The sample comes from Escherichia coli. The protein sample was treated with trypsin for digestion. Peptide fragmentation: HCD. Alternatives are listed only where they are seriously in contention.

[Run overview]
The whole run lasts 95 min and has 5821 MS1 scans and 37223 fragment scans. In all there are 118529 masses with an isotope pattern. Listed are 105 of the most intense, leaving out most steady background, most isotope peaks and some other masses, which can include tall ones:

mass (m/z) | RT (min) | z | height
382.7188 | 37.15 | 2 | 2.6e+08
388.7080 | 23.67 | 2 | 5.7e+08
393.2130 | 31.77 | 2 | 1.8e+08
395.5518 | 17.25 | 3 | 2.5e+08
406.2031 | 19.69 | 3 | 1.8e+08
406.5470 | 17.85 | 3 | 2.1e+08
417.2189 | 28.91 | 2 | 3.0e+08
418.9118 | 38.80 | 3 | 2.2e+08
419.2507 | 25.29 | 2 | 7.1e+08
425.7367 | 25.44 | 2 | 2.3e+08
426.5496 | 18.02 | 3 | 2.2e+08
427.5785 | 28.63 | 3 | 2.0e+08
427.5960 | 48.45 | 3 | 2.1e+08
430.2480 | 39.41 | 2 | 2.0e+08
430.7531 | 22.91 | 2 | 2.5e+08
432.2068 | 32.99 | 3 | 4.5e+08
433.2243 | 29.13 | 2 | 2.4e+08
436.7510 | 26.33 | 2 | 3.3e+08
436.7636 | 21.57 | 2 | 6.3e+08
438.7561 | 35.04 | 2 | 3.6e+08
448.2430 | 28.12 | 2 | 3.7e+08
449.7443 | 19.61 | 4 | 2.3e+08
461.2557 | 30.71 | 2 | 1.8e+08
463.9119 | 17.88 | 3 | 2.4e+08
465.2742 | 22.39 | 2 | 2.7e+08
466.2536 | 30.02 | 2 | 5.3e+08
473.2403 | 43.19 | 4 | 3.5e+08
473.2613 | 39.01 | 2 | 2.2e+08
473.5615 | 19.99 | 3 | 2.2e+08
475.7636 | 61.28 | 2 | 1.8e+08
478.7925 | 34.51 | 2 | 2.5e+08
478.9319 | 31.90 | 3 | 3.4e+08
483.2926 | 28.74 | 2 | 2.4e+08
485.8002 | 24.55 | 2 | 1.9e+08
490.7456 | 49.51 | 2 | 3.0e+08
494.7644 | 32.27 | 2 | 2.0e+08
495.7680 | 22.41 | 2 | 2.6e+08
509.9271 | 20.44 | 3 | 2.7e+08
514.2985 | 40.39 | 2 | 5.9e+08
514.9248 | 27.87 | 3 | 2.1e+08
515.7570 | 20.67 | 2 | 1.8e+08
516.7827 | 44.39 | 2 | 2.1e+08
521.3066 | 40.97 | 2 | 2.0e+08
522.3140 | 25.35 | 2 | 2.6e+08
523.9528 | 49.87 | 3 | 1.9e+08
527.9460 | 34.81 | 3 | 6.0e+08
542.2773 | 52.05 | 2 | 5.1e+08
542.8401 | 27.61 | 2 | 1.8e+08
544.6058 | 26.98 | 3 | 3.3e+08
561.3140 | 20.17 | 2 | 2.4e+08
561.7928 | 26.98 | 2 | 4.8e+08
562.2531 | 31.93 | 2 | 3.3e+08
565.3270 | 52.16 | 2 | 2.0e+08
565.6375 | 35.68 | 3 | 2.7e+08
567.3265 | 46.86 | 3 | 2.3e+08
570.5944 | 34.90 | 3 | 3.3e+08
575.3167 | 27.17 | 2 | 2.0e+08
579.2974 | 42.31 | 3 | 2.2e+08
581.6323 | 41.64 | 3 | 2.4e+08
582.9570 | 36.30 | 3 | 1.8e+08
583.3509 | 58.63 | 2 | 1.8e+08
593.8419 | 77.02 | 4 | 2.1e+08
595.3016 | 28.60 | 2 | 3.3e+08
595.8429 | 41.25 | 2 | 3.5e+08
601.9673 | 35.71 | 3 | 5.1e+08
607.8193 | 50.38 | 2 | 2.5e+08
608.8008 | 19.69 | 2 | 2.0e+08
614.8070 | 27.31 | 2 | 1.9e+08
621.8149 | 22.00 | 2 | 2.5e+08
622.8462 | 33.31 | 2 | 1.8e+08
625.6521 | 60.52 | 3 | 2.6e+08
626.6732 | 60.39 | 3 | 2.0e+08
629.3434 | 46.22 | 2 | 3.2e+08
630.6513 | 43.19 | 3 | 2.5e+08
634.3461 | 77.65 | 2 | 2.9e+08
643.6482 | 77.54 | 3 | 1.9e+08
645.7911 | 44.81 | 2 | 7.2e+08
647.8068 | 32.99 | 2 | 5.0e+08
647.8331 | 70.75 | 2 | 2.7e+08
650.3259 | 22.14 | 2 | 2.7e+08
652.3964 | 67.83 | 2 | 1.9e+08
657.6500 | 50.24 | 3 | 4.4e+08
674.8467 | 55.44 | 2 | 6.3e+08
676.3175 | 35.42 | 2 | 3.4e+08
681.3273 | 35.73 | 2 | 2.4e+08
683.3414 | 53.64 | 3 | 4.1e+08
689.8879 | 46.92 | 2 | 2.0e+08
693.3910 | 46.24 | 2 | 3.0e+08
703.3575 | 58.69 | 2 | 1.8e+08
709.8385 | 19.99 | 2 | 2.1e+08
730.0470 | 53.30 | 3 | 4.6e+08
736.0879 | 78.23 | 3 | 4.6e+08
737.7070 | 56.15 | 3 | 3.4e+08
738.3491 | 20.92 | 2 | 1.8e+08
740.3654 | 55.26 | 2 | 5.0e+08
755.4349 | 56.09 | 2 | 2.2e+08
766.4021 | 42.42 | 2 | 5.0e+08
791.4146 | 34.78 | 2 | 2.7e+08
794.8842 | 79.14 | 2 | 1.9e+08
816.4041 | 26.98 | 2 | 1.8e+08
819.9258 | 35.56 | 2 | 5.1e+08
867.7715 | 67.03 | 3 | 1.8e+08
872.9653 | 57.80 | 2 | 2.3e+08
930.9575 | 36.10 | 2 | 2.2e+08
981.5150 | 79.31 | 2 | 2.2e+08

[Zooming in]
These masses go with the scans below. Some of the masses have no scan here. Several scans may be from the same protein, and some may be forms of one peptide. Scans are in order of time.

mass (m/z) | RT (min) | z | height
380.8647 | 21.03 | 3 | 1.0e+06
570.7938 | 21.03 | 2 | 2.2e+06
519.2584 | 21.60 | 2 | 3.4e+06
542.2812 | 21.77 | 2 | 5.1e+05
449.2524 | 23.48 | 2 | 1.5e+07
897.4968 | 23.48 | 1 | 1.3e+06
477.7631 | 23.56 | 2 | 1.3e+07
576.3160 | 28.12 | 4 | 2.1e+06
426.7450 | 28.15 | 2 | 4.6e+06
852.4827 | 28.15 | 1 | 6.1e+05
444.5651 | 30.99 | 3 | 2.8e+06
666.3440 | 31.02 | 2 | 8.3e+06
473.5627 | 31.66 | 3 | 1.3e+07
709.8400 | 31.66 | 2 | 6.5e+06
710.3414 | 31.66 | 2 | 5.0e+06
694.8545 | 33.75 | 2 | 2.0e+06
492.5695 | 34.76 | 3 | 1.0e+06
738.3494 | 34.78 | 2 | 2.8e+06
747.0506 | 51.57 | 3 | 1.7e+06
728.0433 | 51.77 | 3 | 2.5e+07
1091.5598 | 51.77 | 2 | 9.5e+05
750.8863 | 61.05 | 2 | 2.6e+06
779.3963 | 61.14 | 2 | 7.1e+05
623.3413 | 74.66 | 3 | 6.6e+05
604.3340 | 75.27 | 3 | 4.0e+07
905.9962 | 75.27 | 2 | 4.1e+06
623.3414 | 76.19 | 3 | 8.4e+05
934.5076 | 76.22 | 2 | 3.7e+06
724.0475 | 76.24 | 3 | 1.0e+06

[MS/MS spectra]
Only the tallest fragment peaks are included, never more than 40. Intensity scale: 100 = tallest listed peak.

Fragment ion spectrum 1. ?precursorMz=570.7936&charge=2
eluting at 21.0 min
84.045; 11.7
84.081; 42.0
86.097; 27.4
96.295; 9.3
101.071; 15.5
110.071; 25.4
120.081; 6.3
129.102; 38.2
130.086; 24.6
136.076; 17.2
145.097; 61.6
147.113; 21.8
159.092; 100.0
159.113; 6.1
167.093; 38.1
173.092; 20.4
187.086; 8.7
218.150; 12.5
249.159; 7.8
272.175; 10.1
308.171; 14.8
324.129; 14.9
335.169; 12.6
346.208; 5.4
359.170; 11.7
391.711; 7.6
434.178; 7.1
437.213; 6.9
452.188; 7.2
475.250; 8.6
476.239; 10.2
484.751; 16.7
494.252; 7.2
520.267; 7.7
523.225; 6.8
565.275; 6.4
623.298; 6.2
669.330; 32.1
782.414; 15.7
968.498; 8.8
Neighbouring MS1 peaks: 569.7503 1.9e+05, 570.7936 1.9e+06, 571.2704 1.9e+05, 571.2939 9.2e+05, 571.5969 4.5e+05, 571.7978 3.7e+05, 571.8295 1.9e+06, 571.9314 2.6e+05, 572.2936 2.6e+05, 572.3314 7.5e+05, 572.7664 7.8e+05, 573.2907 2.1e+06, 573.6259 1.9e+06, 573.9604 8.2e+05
Peak labels: 147.113 (y1); 218.150 (y2); 346.208 (y3); 475.250 (y4); 669.330 (y5); 335.169 (y5(2+)); 782.414 (y6); 391.711 (y6(2+)); 968.498 (y7); 484.751 (y7(2+)); 520.267 (y8(2+)); 173.092 (b2); 359.170 (b3); 129.102 (y1-H2O); 130.086 (y1-NH3); 476.239 (y7-NH3(2+)); 145.097 (a2); 308.171 (int(IH[Carbamidomethyl])); 324.129 (int(H[Carbamidomethyl]E)); 434.178 (int(H[Carbamidomethyl]EQ-H2O)); 437.213 (int(IH[Carbamidomethyl]E)); 452.188 (int(H[Carbamidomethyl]EQ)); 494.252 (int(WIH[Carbamidomethyl])); 523.225 (int(H[Carbamidomethyl]EQA)); 565.275 (int(IH[Carbamidomethyl]EQ)); 84.045 (imm. E-H2O); 84.081 (imm. K-NH3); 86.097 (imm. L/I); 101.071 (imm. Q); 110.071 (imm. H); 159.092 (imm. W)
Matches:
1) TAWIH[Carbamidomethyl]EQAK - very likely, 90%

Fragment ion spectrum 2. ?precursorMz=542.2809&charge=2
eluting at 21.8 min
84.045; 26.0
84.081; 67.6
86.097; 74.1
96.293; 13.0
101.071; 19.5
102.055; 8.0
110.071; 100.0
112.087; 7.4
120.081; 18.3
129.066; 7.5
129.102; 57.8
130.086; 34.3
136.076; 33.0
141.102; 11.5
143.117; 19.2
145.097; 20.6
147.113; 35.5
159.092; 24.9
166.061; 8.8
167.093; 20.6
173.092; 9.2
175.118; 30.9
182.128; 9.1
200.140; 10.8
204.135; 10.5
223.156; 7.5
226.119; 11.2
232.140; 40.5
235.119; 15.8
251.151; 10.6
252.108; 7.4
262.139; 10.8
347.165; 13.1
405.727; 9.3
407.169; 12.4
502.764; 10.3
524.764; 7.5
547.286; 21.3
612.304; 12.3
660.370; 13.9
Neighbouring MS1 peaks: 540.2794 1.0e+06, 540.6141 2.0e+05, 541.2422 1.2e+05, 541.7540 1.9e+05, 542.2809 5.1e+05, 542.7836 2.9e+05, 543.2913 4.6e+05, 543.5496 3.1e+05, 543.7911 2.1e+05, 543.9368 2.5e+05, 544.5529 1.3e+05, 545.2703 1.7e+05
Relative to scan 1, this peptide measures about 57.03 Da lighter. Recurring here: that scan's b2 and y1. Shifted by that mass: scan 1's y5 to 612.304.
Peak labels: 147.113 (y1); 612.304 (y5); 173.092 (b2); 129.102 (y1-H2O); 130.086 (y1-NH3); 200.140 (y2-H2O); 145.097 (a2); 84.045 (imm. E-H2O); 84.081 (imm. K-NH3); 86.097 (imm. L/I); 101.071 (imm. Q); 102.055 (imm. E); 110.071 (imm. H); 159.092 (imm. W)
Matches:
1) TAWIHEQAK - very likely, 90%

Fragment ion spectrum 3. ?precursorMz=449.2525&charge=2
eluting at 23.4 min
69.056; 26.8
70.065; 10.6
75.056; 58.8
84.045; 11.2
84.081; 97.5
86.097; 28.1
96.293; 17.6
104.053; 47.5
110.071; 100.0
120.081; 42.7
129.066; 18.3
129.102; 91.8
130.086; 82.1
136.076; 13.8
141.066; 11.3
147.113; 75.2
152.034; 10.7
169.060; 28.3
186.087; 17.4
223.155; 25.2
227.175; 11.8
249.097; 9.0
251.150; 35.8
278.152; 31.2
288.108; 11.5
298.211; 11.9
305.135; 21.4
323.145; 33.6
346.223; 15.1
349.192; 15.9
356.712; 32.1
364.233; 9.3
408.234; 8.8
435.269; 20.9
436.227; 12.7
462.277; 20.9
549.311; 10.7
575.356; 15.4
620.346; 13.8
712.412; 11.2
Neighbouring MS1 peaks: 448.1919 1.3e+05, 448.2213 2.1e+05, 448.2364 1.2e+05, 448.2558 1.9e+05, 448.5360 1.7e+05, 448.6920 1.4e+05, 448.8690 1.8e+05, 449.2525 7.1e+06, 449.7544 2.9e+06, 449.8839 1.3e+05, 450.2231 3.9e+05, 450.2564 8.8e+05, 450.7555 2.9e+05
Peak labels: 147.113 (y1); 278.152 (y2); 349.192 (y3); 462.277 (y4); 575.356 (y5); 712.412 (y6); 356.712 (y6(2+)); 186.087 (b2); 323.145 (b3); 436.227 (b4); 549.311 (b5); 620.346 (b6); 129.102 (y1-H2O); 130.086 (y1-NH3); 169.060 (b2-NH3); 305.135 (b3-H2O); 408.234 (a4); 223.155 (int(HL-CO)); 227.175 (int(LL)); 251.150 (int(HL)); 298.211 (int(LLA)); 364.233 (int(HLL)); 435.269 (int(HLLA)); 84.045 (imm. Q-NH3); 84.081 (imm. K-NH3); 86.097 (imm. L/I); 104.053 (imm. M); 110.071 (imm. H)
Matches:
1) GQHLLAMK - near certain, 99%

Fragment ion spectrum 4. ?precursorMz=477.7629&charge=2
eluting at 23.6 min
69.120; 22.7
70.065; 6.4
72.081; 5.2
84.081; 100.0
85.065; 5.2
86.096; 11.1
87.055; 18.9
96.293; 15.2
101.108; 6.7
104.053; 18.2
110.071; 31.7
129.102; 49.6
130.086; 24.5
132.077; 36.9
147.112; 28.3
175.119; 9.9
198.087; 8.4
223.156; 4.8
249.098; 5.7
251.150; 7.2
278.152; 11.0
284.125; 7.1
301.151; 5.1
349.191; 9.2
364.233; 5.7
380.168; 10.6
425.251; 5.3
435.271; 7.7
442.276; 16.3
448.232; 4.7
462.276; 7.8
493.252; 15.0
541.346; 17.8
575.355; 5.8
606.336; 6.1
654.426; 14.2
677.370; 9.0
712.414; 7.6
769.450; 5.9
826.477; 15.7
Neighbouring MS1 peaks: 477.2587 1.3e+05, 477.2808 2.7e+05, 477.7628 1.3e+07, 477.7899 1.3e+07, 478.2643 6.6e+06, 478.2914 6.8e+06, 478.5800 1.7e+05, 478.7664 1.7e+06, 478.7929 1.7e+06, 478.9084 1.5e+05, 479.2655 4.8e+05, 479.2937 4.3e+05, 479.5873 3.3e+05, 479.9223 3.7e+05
Relative to scan 3, the neutral mass is about 57.02 Da heavier. The peaks in common include that scan's y1, y2, y3, y4, y5 and y6. Shifted by that mass: scan 3's b3 to 380.168, b4 to 493.252, b5 to 606.336, b6 to 677.370.
Peak labels: 147.112 (y1); 278.152 (y2); 349.191 (y3); 462.276 (y4); 575.355 (y5); 712.414 (y6); 380.168 (b3); 493.252 (b4); 606.336 (b5); 677.370 (b6); 129.102 (y1-H2O); 130.086 (y1-NH3); 87.055 (a1); 364.233 (int(HLL)); 435.271 (int(HLLA)); 84.081 (imm. K-NH3); 86.096 (imm. L/I); 101.108 (imm. K); 104.053 (imm. M); 110.071 (imm. H)
Matches:
1) [Carbamidomethyl]-GQHLLAMK - toss-up, 55%
2) GQH[Carbamidomethyl]LLAMK - long shot, 15%
Too few site-determining ions to place the modification firmly.

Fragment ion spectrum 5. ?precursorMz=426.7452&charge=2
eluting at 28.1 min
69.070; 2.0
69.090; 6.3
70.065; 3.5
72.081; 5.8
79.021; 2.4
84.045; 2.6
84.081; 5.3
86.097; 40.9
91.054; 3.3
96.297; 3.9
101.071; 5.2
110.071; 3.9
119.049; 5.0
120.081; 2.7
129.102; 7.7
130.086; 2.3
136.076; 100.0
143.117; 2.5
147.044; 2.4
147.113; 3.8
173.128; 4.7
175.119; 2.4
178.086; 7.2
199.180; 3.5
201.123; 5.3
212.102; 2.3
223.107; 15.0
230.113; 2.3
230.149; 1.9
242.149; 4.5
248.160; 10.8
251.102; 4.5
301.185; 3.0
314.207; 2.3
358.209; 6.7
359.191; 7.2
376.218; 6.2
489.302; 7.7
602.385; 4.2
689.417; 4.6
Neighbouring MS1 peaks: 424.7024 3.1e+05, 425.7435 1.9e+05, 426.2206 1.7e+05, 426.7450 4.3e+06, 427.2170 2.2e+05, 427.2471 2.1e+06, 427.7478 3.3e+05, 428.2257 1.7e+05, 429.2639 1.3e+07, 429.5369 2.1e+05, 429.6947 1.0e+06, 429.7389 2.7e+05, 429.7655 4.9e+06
Peak labels: 147.113 (y1); 248.160 (y2); 376.218 (y3); 489.302 (y4); 602.385 (y5); 689.417 (y6); 251.102 (b2); 129.102 (y1-H2O); 130.086 (y1-NH3); 230.149 (y2-H2O); 358.209 (y3-H2O); 359.191 (y3-NH3); 223.107 (a2); 173.128 (int(SI-CO)); 201.123 (int(SI)); 212.102 (int(QT-H2O)); 230.113 (int(QT)); 242.149 (int(IQ)); 314.207 (int(SII)); 84.045 (imm. Q-NH3); 84.081 (imm. K-NH3); 86.097 (imm. L/I); 101.071 (imm. Q); 136.076 (imm. Y)
Matches:
1) YSIIQTK - near certain, 99%

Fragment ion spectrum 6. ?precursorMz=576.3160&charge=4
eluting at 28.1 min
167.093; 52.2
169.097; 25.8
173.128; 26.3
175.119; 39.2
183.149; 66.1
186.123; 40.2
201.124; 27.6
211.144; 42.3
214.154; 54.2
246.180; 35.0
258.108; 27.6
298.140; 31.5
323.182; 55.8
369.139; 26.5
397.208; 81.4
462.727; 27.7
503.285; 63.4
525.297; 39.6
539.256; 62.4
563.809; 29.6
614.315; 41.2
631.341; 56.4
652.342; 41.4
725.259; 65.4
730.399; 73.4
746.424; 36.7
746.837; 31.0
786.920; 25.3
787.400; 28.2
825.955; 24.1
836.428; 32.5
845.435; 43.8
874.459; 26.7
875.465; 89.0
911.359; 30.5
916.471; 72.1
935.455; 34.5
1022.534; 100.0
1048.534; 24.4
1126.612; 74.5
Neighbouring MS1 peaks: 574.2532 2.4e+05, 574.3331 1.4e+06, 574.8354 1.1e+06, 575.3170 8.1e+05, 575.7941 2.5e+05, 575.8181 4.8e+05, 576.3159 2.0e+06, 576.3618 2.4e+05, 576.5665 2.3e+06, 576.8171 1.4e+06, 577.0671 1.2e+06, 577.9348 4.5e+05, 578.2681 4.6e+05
Peak labels: 246.180 (y2); 503.285 (y4); 631.341 (y5); 730.399 (y6); 845.435 (y7); 916.471 (y8); 1126.612 (y10); 563.809 (y10(2+)); 825.955 (y15(2+)); 201.124 (b2); 652.342 (b5); 1048.534 (b9); 786.920 (b14(2+)); 614.315 (y5-NH3); 173.128 (a2); 298.140 (int(PEA)); 397.208 (int(PEAV)); 539.256 (int(SEH[Carbamidomethyl]K))
Matches:
1) ISEH[Carbamidomethyl]KPEAVKPLADVQEQVK - toss-up, 40%
2) [Carbamidomethyl]-ISEHKPEAVKPLADVQEQVK - long shot, 15%
3) ISEHK[Carbamidomethyl]PEAVKPLADVQEQVK - long shot, 10%
4) ISE[Carbamidomethyl]HKPEAVKPLADVQEQVK - long shot, 5%
Too few site-determining ions to place the modification firmly.

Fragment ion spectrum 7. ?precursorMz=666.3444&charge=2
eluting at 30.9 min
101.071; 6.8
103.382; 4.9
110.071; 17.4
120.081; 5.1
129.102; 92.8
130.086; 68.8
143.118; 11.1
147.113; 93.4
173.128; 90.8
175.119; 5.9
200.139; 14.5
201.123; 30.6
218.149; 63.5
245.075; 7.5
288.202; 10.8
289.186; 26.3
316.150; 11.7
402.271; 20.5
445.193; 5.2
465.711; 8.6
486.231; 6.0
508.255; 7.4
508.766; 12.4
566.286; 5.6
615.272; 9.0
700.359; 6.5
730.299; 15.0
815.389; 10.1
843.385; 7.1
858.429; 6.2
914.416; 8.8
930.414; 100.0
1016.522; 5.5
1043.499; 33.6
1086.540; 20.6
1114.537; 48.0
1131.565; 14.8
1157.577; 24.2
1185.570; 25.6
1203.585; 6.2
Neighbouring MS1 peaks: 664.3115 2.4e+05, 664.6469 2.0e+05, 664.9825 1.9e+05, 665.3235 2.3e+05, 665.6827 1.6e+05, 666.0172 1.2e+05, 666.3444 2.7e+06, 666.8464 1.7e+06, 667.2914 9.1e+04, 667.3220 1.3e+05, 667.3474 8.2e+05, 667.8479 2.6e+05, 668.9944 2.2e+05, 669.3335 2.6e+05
Peak labels: 147.113 (y1); 218.149 (y2); 289.186 (y3); 402.271 (y4); 508.766 (y9(2+)); 1131.565 (y10); 566.286 (y10(2+)); 201.123 (b2); 316.150 (b3); 445.193 (b4); 700.359 (b6); 815.389 (b7); 930.414 (b8); 465.711 (b8(2+)); 1043.499 (b9); 1114.537 (b10); 1185.570 (b11); 129.102 (y1-H2O); 130.086 (y1-NH3); 200.139 (y2-H2O); 173.128 (a2); 1086.540 (a10); 1157.577 (a11); 245.075 (int(DE)); 486.231 (int(VRDD))
Matches:
1) SLDEVRDDIAAK - near certain, 99%

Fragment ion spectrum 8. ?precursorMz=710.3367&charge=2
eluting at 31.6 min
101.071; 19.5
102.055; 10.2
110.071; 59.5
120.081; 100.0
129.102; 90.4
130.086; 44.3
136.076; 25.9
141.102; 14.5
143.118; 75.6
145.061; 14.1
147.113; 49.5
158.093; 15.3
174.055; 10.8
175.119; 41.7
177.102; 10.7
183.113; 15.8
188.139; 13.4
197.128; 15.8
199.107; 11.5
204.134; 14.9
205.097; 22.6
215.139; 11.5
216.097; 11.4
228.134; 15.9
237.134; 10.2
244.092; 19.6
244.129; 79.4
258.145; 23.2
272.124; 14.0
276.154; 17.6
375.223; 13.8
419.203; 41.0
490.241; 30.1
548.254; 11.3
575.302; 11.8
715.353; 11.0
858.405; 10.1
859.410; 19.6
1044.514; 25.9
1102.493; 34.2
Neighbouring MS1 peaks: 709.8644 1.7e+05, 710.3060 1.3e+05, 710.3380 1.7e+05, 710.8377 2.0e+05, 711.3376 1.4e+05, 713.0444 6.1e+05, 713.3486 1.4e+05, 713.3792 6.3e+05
Peak labels: 147.113 (y1); 276.154 (y2); 375.223 (y3); 859.410 (y7); 1102.493 (y9); 205.097 (b2); 129.102 (y1-H2O); 130.086 (y1-NH3); 258.145 (y2-H2O); 177.102 (a2); 102.055 (imm. E); 110.071 (imm. H); 120.081 (imm. F)
Matches:
1) FGINEN[Deamidated]MTHVEK - toss-up, 40%
2) FGIN[Deamidated]ENMTHVEK - toss-up, 40%
Too few site-determining ions to place the modification firmly.

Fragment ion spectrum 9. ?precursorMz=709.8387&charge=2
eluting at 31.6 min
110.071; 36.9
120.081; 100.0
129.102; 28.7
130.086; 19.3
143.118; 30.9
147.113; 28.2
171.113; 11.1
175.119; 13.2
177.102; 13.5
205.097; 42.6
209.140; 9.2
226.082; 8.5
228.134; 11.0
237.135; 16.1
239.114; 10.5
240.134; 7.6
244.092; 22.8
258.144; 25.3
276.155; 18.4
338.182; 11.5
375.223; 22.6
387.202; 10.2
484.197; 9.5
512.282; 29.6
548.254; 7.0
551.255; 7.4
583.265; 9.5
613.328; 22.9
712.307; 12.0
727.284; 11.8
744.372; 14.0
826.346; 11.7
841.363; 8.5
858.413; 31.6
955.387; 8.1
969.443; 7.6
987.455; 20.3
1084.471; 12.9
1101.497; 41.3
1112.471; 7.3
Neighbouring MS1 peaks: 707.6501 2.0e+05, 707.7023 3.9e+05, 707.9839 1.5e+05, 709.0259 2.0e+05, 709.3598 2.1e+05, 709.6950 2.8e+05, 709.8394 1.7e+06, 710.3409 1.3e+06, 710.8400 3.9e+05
Peak labels: 147.113 (y1); 276.155 (y2); 375.223 (y3); 512.282 (y4); 613.328 (y5); 744.372 (y6); 858.413 (y7); 987.455 (y8); 1101.497 (y9); 551.255 (y9(2+)); 205.097 (b2); 129.102 (y1-H2O); 130.086 (y1-NH3); 258.144 (y2-H2O); 969.443 (y8-H2O); 1084.471 (y9-NH3); 177.102 (a2); 143.118 (int(GI-CO)); 171.113 (int(GI)); 209.140 (int(HV-CO)); 226.082 (int(NE-H2O)); 228.134 (int(IN)); 237.135 (int(HV)); 239.114 (int(TH)); 244.092 (int(NE)); 338.182 (int(THV)); 484.197 (int(NMTH)); 110.071 (imm. H); 120.081 (imm. F)
Matches:
1) FGINENMTHVEK - near certain, 99%

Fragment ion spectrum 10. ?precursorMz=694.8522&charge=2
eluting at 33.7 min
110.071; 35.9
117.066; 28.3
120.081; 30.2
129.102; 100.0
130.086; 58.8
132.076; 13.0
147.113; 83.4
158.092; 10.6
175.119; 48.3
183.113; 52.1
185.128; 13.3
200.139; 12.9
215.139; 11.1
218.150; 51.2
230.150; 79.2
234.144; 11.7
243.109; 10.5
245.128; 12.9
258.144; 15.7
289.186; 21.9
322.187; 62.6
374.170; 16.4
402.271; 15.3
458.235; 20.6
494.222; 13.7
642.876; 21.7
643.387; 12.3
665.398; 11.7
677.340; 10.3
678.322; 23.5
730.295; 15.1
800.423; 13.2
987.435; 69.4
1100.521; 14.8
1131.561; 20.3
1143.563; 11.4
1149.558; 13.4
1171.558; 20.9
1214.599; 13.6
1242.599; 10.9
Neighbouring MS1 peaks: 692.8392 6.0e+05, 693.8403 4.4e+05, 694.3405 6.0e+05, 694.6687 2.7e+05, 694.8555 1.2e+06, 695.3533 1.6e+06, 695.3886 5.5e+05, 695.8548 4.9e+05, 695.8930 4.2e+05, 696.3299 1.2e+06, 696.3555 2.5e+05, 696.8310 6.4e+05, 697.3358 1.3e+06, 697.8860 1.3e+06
Peak labels: 147.113 (y1); 218.150 (y2); 289.186 (y3); 402.271 (y4); 1131.561 (y10); 258.144 (b2); 987.435 (b8); 494.222 (b8(2+)); 1100.521 (b9); 1171.558 (b10); 1242.599 (b11); 129.102 (y1-H2O); 130.086 (y1-NH3); 200.139 (y2-H2O); 117.066 (a1); 230.150 (a2); 1143.563 (a10); 1214.599 (a11); 185.128 (int(IA))
Matches:
1) [Carbamidomethyl]-SLDEVRDDIAAK - long shot, 30%

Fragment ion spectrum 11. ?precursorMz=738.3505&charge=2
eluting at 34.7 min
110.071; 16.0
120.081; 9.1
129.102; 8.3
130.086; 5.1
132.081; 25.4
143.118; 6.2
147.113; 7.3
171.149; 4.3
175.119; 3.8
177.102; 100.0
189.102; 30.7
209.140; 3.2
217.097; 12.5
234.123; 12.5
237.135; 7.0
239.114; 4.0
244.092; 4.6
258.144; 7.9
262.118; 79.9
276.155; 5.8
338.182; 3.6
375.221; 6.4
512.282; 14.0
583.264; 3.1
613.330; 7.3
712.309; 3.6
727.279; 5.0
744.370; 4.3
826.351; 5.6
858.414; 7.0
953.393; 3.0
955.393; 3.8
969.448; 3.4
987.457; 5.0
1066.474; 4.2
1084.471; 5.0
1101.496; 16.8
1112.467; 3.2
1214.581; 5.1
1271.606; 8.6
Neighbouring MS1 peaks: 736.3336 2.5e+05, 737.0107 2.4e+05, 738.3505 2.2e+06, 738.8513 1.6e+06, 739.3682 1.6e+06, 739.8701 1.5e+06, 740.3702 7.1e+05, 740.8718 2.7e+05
Relative to scan 9, the neutral mass is about 57.02 Da heavier. The peaks in common include that scan's y1, y2, y3, y4, y5, y6, y7 and y8. Shifted by that mass: scan 9's b2 to 262.118.
Peak labels: 147.113 (y1); 276.155 (y2); 375.221 (y3); 512.282 (y4); 613.330 (y5); 744.370 (y6); 858.414 (y7); 987.457 (y8); 1214.581 (y10); 1271.606 (y11); 262.118 (b2); 129.102 (y1-H2O); 130.086 (y1-NH3); 258.144 (y2-H2O); 969.448 (y8-H2O); 177.102 (a1); 234.123 (a2); 209.140 (int(HV-CO)); 237.135 (int(HV)); 239.114 (int(TH)); 244.092 (int(NE)); 338.182 (int(THV)); 110.071 (imm. H); 120.081 (imm. F)
Matches:
1) [Carbamidomethyl]-FGINENMTHVEK - very likely, 85%

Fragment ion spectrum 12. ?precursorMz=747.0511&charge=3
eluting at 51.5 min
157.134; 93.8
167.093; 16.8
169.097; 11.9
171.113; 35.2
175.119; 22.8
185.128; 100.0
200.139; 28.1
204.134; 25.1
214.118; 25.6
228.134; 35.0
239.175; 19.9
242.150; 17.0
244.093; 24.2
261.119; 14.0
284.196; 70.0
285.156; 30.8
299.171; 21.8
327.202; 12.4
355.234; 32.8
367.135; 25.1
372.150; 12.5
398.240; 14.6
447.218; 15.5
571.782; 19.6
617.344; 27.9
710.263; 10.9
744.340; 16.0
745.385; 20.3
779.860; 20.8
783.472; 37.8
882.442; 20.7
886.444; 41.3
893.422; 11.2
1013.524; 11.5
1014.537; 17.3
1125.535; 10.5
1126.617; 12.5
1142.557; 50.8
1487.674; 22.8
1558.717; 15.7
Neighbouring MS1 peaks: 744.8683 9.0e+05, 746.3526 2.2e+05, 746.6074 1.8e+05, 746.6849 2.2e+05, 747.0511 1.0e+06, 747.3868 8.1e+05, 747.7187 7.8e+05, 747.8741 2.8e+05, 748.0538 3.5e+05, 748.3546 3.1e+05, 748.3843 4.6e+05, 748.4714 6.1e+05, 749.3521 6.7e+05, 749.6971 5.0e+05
Peak labels: 204.134 (y1); 167.093 (y2(2+)); 447.218 (y3); 745.385 (y6); 882.442 (y7); 1142.557 (y9); 571.782 (y9(2+)); 1487.674 (y12); 744.340 (y12(2+)); 1558.717 (y13); 779.860 (y13(2+)); 893.422 (y15(2+)); 185.128 (b2); 284.196 (b3); 355.234 (b4); 1125.535 (y9-NH3); 157.134 (a2); 171.113 (int(VA)); 200.139 (int(NL-CO)); 214.118 (int(VN)); 228.134 (int(NL)); 244.093 (int(NE)); 285.156 (int(AVN)); 299.171 (int(NLA)); 327.202 (int(VNL)); 398.240 (int(AVNL))
Matches:
1) ALVAVNLASEEPYHNALNEK[Carbamidomethyl] - toss-up, 60%
2) ALVAVNLASEEPYHNALNE[Carbamidomethyl]K - long shot, 10%
Too few site-determining ions to place the modification firmly.

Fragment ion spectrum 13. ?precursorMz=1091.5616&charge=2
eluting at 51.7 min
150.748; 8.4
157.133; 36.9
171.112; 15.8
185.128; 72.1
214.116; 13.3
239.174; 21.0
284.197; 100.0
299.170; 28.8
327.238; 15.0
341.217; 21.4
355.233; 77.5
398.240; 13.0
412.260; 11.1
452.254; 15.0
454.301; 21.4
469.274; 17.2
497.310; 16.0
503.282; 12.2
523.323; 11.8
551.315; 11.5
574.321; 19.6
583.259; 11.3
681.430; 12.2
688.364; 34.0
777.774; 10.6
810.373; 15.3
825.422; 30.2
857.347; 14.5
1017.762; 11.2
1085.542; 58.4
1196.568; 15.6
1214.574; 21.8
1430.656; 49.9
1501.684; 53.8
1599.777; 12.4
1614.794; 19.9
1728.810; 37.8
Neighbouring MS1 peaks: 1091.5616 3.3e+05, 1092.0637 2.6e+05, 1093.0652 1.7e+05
Peak labels: 503.282 (y4); 574.321 (y5); 688.364 (y6); 825.422 (y7); 1085.542 (y9); 1214.574 (y10); 1430.656 (y12); 1501.684 (y13); 1614.794 (y14); 1728.810 (y15); 185.128 (b2); 284.197 (b3); 355.233 (b4); 454.301 (b5); 681.430 (b7); 1196.568 (y10-H2O); 551.315 (b6-NH3); 157.133 (a2); 327.238 (a4); 171.112 (int(VA)); 214.116 (int(VN)); 299.170 (int(NLA)); 398.240 (int(AVNL)); 583.259 (int(PYHNA))
Matches:
1) ALVAVNLASEEPYHNALNEK - near certain, 99%

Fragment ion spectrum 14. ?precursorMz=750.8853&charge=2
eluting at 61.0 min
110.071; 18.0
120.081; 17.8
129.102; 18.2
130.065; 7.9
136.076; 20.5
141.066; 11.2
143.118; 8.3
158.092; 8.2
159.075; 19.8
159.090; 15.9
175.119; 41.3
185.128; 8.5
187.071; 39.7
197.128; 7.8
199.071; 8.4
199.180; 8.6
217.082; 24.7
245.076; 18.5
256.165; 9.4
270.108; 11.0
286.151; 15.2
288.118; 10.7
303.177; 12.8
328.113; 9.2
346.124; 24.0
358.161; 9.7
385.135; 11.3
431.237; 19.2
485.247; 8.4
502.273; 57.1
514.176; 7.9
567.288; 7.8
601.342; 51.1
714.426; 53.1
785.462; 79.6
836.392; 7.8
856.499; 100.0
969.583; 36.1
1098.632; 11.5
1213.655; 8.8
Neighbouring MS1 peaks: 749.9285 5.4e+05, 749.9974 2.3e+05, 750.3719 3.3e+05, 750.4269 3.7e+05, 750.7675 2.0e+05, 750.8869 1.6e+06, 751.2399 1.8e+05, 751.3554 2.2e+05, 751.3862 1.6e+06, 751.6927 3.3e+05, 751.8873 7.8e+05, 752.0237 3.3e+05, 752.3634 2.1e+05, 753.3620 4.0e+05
Peak labels: 175.119 (y1); 303.177 (y2); 431.237 (y3); 502.273 (y4); 601.342 (y5); 714.426 (y6); 785.462 (y7); 856.499 (y8); 969.583 (y9); 1098.632 (y10); 1213.655 (y11); 187.071 (b2); 288.118 (b3); 158.092 (y1-NH3); 286.151 (y2-NH3); 485.247 (y4-NH3); 270.108 (b3-H2O); 385.135 (b4-H2O); 514.176 (b5-H2O); 159.075 (a2); 185.128 (int(LA)); 199.071 (int(TD-H2O)); 217.082 (int(TD)); 245.076 (int(DE)); 256.165 (int(LAA)); 328.113 (int(ETD-H2O)); 346.124 (int(ETD)); 358.161 (int(DEL))
Matches:
1) GETDELAALVAQQR - near certain, 99%

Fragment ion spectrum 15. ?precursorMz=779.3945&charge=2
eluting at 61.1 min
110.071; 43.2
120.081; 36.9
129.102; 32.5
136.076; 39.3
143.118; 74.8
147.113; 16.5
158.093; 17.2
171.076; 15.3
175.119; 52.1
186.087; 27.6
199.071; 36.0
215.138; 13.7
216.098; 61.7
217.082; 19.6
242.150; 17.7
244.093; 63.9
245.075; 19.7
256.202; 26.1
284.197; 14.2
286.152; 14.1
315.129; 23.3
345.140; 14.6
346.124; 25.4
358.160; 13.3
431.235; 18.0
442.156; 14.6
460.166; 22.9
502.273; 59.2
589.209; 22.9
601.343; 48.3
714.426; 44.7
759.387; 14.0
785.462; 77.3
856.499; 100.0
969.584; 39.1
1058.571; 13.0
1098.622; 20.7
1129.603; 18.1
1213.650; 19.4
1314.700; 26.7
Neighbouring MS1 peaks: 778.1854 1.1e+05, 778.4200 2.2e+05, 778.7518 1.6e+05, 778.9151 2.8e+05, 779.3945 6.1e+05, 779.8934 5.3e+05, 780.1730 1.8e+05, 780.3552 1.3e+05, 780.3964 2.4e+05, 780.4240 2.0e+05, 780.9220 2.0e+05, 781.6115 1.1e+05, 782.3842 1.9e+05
Against scan 14, this peptide measures about 57.02 Da heavier. Recurring here: scan 14's y4, y5, y6, y7, y8, y9, y10 and y11. Shifted by that mass: that scan's b2 to 244.093, b3 to 345.140.
Peak labels: 175.119 (y1); 431.235 (y3); 502.273 (y4); 601.343 (y5); 714.426 (y6); 785.462 (y7); 856.499 (y8); 969.584 (y9); 1098.622 (y10); 1213.650 (y11); 1314.700 (y12); 244.093 (b2); 345.140 (b3); 460.166 (b4); 589.209 (b5); 158.093 (y1-NH3); 286.152 (y2-NH3); 442.156 (b4-H2O); 216.098 (a2); 199.071 (int(TD-H2O)); 217.082 (int(TD)); 245.075 (int(DE)); 284.197 (int(ALV)); 346.124 (int(ETD)); 358.160 (int(DEL))
Matches:
1) [Carbamidomethyl]-GETDELAALVAQQR - likely, 70%

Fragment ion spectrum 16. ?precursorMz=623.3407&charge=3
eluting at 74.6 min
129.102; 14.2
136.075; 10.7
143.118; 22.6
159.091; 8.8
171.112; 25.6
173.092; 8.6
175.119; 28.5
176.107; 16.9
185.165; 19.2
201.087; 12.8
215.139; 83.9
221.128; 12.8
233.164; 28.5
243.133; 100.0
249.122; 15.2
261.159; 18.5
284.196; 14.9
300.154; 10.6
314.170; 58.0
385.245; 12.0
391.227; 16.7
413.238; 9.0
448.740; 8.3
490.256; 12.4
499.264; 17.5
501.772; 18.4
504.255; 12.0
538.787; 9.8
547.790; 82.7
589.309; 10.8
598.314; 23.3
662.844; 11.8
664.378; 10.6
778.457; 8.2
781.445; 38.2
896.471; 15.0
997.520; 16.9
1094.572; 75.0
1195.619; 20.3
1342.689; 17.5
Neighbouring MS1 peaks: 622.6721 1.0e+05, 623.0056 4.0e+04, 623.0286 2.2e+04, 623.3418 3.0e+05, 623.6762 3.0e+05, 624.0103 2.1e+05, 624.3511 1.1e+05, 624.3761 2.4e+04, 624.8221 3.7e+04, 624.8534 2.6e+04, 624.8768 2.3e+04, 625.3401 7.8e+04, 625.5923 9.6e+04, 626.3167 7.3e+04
Peak labels: 175.119 (y1); 781.445 (y5); 391.227 (y5(2+)); 896.471 (y6); 448.740 (y6(2+)); 997.520 (y7); 499.264 (y7(2+)); 1094.572 (y8); 547.790 (y8(2+)); 1195.619 (y9); 598.314 (y9(2+)); 1342.689 (y10); 243.133 (b2); 314.170 (b3); 413.238 (b4); 490.256 (y7-H2O(2+)); 538.787 (y8-H2O(2+)); 589.309 (y9-H2O(2+)); 662.844 (y10-H2O(2+)); 215.139 (a2); 385.245 (a4); 143.118 (int(AV-CO)); 171.112 (int(AV)); 173.092 (int(EA-CO)); 201.087 (int(EA)); 221.128 (int(FT-CO)); 233.164 (int(IF-CO)); 249.122 (int(FT)); 261.159 (int(IF)); 284.196 (int(AVI)); 300.154 (int(EAV)); 159.091 (imm. W)
Matches:
1) LEAVIFTPTDWH[Carbamidomethyl]LLR - likely, 70%

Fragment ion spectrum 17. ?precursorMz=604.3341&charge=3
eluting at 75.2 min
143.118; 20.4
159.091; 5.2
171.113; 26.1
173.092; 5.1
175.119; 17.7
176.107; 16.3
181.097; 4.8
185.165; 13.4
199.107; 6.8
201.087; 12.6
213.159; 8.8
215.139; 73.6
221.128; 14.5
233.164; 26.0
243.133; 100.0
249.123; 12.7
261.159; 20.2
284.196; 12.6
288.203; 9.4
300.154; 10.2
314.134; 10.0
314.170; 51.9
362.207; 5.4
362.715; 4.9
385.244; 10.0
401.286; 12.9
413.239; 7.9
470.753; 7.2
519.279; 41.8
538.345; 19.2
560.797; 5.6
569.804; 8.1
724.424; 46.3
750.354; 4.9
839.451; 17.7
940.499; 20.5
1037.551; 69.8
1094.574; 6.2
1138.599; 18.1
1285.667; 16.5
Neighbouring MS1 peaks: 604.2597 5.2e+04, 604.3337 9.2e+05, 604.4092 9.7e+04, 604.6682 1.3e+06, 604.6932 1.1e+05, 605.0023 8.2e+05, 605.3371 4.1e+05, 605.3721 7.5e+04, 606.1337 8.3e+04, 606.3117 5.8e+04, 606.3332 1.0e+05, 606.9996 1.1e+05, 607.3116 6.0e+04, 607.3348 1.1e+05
Peak labels: 175.119 (y1); 288.203 (y2); 401.286 (y3); 538.345 (y4); 724.424 (y5); 362.715 (y5(2+)); 839.451 (y6); 940.499 (y7); 470.753 (y7(2+)); 1037.551 (y8); 519.279 (y8(2+)); 1138.599 (y9); 569.804 (y9(2+)); 1285.667 (y10); 243.133 (b2); 314.170 (b3); 413.239 (b4); 560.797 (y9-H2O(2+)); 215.139 (a2); 385.244 (a4); 143.118 (int(AV-CO)); 171.113 (int(AV)); 173.092 (int(EA-CO)); 181.097 (int(TP-H2O)); 185.165 (int(VI-CO)); 199.107 (int(TP)); 201.087 (int(EA)); 213.159 (int(VI)); 221.128 (int(FT-CO)); 233.164 (int(IF-CO)); 249.123 (int(FT)); 261.159 (int(IF)); 284.196 (int(AVI)); 300.154 (int(EAV)); 314.134 (int(PTD)); 362.207 (int(IFT)); 750.354 (int(PTDWHL)); 159.091 (imm. W)
Matches:
1) LEAVIFTPTDWHLLR - near certain, 99%

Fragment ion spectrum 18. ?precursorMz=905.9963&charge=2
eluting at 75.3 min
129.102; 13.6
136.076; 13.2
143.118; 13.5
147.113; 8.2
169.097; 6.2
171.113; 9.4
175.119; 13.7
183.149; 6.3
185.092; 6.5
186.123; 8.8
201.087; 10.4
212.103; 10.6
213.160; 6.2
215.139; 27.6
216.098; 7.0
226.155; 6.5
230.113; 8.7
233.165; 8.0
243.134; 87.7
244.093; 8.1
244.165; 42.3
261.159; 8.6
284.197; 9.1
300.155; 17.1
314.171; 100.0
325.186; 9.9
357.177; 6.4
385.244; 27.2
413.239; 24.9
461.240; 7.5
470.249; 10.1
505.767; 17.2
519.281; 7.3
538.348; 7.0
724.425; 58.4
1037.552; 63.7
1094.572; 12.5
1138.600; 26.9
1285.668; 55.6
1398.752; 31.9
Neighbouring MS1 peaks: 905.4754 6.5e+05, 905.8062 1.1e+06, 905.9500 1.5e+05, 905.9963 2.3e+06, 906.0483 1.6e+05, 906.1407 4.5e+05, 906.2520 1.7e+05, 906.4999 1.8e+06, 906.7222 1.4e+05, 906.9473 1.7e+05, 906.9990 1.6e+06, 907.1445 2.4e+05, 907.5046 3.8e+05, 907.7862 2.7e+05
The same neutral mass as scan 17, in a different charge state and at about the same time. Shared peaks include scan 17's b4, y1, y4, y5, y8, y8(2+), y9 and y10.
Peak labels: 175.119 (y1); 538.348 (y4); 724.425 (y5); 1037.552 (y8); 519.281 (y8(2+)); 1138.600 (y9); 1285.668 (y10); 1398.752 (y11); 243.134 (b2); 314.171 (b3); 413.239 (b4); 215.139 (a2); 385.244 (a4); 143.118 (int(AV-CO)); 171.113 (int(AV)); 201.087 (int(EA)); 213.160 (int(VI)); 233.165 (int(IF-CO)); 261.159 (int(IF)); 284.197 (int(AVI)); 300.155 (int(EAV))
Matches:
1) LEAVIFTPTDWHLLR - near certain, 99%

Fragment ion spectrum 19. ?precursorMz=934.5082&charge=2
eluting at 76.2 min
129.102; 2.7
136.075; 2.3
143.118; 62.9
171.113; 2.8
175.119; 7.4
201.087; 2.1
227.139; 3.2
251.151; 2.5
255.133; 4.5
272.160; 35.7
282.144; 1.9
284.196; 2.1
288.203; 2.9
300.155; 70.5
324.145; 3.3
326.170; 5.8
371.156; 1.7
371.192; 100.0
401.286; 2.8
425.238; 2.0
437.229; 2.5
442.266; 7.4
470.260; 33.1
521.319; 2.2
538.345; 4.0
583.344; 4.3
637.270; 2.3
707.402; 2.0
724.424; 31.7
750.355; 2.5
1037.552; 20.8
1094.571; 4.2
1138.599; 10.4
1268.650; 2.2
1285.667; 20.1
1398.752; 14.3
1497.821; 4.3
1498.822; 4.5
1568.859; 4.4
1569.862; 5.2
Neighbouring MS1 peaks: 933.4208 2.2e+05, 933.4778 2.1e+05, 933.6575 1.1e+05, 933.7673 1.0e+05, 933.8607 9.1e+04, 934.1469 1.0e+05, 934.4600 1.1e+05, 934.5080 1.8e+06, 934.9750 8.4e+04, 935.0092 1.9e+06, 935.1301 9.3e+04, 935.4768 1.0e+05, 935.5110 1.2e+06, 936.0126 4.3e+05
Against scan 17, the neutral mass is about 57.02 Da heavier. Shared peaks include that scan's y1, y2, y3, y4, y5, y8, y9 and y10. Shifted by that mass: scan 17's b2 to 300.155, b3 to 371.192, b4 to 470.260.
Peak labels: 175.119 (y1); 288.203 (y2); 401.286 (y3); 538.345 (y4); 724.424 (y5); 1037.552 (y8); 1138.599 (y9); 1285.667 (y10); 1398.752 (y11); 1497.821 (y12); 1568.859 (y13); 171.113 (b1); 300.155 (b2); 371.192 (b3); 470.260 (b4); 583.344 (b5); 521.319 (y4-NH3); 707.402 (y5-NH3); 1268.650 (y10-NH3); 282.144 (b2-H2O); 143.118 (a1); 272.160 (a2); 442.266 (a4); 201.087 (int(EA)); 251.151 (int(HL)); 284.196 (int(AVI)); 324.145 (int(WH)); 437.229 (int(WHL)); 637.270 (int(PTDWH)); 750.355 (int(PTDWHL)); 1498.822 (y12 13C); 1569.862 (y13 13C)
Matches:
1) [Carbamidomethyl]-LEAVIFTPTDWHLLR - very likely, 90%

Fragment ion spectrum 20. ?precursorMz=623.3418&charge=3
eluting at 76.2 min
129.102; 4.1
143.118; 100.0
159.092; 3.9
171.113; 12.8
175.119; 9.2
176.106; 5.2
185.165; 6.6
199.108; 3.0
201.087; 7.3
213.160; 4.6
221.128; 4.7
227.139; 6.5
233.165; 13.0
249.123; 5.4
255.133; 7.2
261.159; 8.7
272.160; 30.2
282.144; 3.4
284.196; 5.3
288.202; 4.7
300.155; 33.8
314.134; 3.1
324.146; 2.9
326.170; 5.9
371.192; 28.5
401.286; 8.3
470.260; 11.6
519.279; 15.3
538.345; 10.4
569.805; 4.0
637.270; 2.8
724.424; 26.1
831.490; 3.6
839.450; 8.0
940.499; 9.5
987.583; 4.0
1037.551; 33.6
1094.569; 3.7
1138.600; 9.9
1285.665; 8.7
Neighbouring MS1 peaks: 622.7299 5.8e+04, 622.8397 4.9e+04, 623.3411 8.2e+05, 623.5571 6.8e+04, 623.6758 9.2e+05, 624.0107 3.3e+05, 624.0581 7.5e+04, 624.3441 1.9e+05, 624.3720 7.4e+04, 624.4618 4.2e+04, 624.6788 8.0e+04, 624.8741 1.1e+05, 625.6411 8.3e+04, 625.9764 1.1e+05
Same neutral mass as scan 19, at another charge and at about the same time. The peaks in common include scan 19's y1, y2, y3, y4, y5, y8, y9 and y10.
Peak labels: 175.119 (y1); 288.202 (y2); 401.286 (y3); 538.345 (y4); 724.424 (y5); 839.450 (y6); 940.499 (y7); 1037.551 (y8); 519.279 (y8(2+)); 1138.600 (y9); 569.805 (y9(2+)); 1285.665 (y10); 171.113 (b1); 300.155 (b2); 371.192 (b3); 470.260 (b4); 282.144 (b2-H2O); 143.118 (a1); 272.160 (a2); 185.165 (int(VI-CO)); 199.108 (int(TP)); 201.087 (int(EA)); 213.160 (int(VI)); 221.128 (int(FT-CO)); 233.165 (int(IF-CO)); 249.123 (int(FT)); 261.159 (int(IF)); 284.196 (int(AVI)); 314.134 (int(PTD)); 324.146 (int(WH)); 637.270 (int(PTDWH)); 159.092 (imm. W)
Matches:
1) [Carbamidomethyl]-LEAVIFTPTDWHLLR - very likely, 85%

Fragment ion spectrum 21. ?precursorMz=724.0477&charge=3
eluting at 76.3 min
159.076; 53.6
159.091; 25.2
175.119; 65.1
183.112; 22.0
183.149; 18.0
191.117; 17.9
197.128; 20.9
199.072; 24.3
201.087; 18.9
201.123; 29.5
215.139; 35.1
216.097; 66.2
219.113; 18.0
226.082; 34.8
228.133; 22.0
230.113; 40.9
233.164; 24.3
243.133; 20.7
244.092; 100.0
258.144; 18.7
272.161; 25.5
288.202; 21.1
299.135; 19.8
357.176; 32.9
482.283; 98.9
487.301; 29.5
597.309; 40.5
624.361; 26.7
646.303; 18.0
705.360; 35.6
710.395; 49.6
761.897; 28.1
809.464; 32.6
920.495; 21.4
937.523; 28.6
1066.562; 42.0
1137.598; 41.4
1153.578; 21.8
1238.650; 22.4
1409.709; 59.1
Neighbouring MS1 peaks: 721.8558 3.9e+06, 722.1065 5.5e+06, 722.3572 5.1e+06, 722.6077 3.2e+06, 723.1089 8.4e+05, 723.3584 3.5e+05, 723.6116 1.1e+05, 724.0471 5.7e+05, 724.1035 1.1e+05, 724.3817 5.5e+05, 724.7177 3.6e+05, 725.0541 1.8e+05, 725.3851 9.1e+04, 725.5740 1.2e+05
Peak labels: 175.119 (y1); 288.202 (y2); 482.283 (y3); 597.309 (y4); 710.395 (y5); 809.464 (y6); 937.523 (y7); 1066.562 (y8); 1137.598 (y9); 1238.650 (y10); 1409.709 (y12); 705.360 (y12(2+)); 761.897 (y13(2+)); 159.076 (b2); 272.161 (b3); 920.495 (y7-NH3); 183.112 (int(IS-H2O)); 191.117 (int(AF-CO)); 201.087 (int(AE)); 201.123 (int(IS)); 216.097 (int(NT)); 219.113 (int(AF)); 228.133 (int(QV)); 230.113 (int(SAA)); 258.144 (int(GIS)); 357.176 (int(EQV))
Matches:
1) TGISAAFLGNTAEQVIDH[Carbamidomethyl]LR - very likely, 90%

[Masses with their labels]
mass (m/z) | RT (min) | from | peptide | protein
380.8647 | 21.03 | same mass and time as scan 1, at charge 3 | TAWIH[Carbamidomethyl]EQAK | uspE
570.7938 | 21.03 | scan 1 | TAWIH[Carbamidomethyl]EQAK | uspE
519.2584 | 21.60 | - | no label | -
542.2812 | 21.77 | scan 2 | TAWIHEQAK | uspE
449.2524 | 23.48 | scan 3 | GQHLLAMK | uspE
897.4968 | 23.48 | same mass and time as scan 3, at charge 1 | GQHLLAMK | uspE
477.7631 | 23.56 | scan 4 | [Carbamidomethyl]-GQHLLAMK (uncertain) | uspE, if the peptide is right
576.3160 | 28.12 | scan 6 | ISEH[Carbamidomethyl]KPEAVKPLADVQEQVK (only a guess) | ppiD, if the peptide is right
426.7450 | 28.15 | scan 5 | YSIIQTK | ppiD
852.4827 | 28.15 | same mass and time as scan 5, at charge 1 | YSIIQTK | ppiD
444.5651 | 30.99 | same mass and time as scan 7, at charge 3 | SLDEVRDDIAAK | ppiD
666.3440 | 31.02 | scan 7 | SLDEVRDDIAAK | ppiD
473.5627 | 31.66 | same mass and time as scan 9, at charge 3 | FGINENMTHVEK | uspE
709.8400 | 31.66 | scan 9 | FGINENMTHVEK | uspE
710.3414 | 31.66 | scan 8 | FGINEN[Deamidated]MTHVEK (only a guess) | uspE, if the peptide is right
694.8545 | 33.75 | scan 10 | [Carbamidomethyl]-SLDEVRDDIAAK (only a guess) | ppiD, if the peptide is right
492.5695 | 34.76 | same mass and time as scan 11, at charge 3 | [Carbamidomethyl]-FGINENMTHVEK | uspE
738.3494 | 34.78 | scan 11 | [Carbamidomethyl]-FGINENMTHVEK | uspE
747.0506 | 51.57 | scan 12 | ALVAVNLASEEPYHNALNEK[Carbamidomethyl] (uncertain) | uspE, if the peptide is right
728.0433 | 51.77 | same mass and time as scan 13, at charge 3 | ALVAVNLASEEPYHNALNEK | uspE
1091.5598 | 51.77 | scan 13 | ALVAVNLASEEPYHNALNEK | uspE
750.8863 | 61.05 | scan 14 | GETDELAALVAQQR | ppiD
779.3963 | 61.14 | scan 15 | [Carbamidomethyl]-GETDELAALVAQQR (uncertain) | ppiD, if the peptide is right
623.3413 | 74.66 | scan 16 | LEAVIFTPTDWH[Carbamidomethyl]LLR (uncertain) | uspE, if the peptide is right
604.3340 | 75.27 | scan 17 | LEAVIFTPTDWHLLR | uspE
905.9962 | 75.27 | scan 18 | LEAVIFTPTDWHLLR | uspE
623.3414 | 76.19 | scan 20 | [Carbamidomethyl]-LEAVIFTPTDWHLLR | uspE
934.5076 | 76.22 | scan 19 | [Carbamidomethyl]-LEAVIFTPTDWHLLR | uspE
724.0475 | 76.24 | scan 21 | TGISAAFLGNTAEQVIDH[Carbamidomethyl]LR | uspE

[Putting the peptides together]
- Scans 1, 2, 3, 9, 11, 13, 17, 18, 19, 20 and 21: 6 peptides of Universal stress protein E (uspE, P0AAC2). These scans cover residues 69-77, 122-136, 156-175, 223-230, 236-247 and 274-293 of its 316 residues. Scans 4, 8, 12 and 16 may belong here too.
- Scans 5, 7 and 14: 3 peptides of Periplasmic chaperone PpiD (ppiD, P0ADY1). These scans cover residues 178-191, 271-277 and 363-374 of its 623 residues. Scans 6, 10 and 15 may belong here too.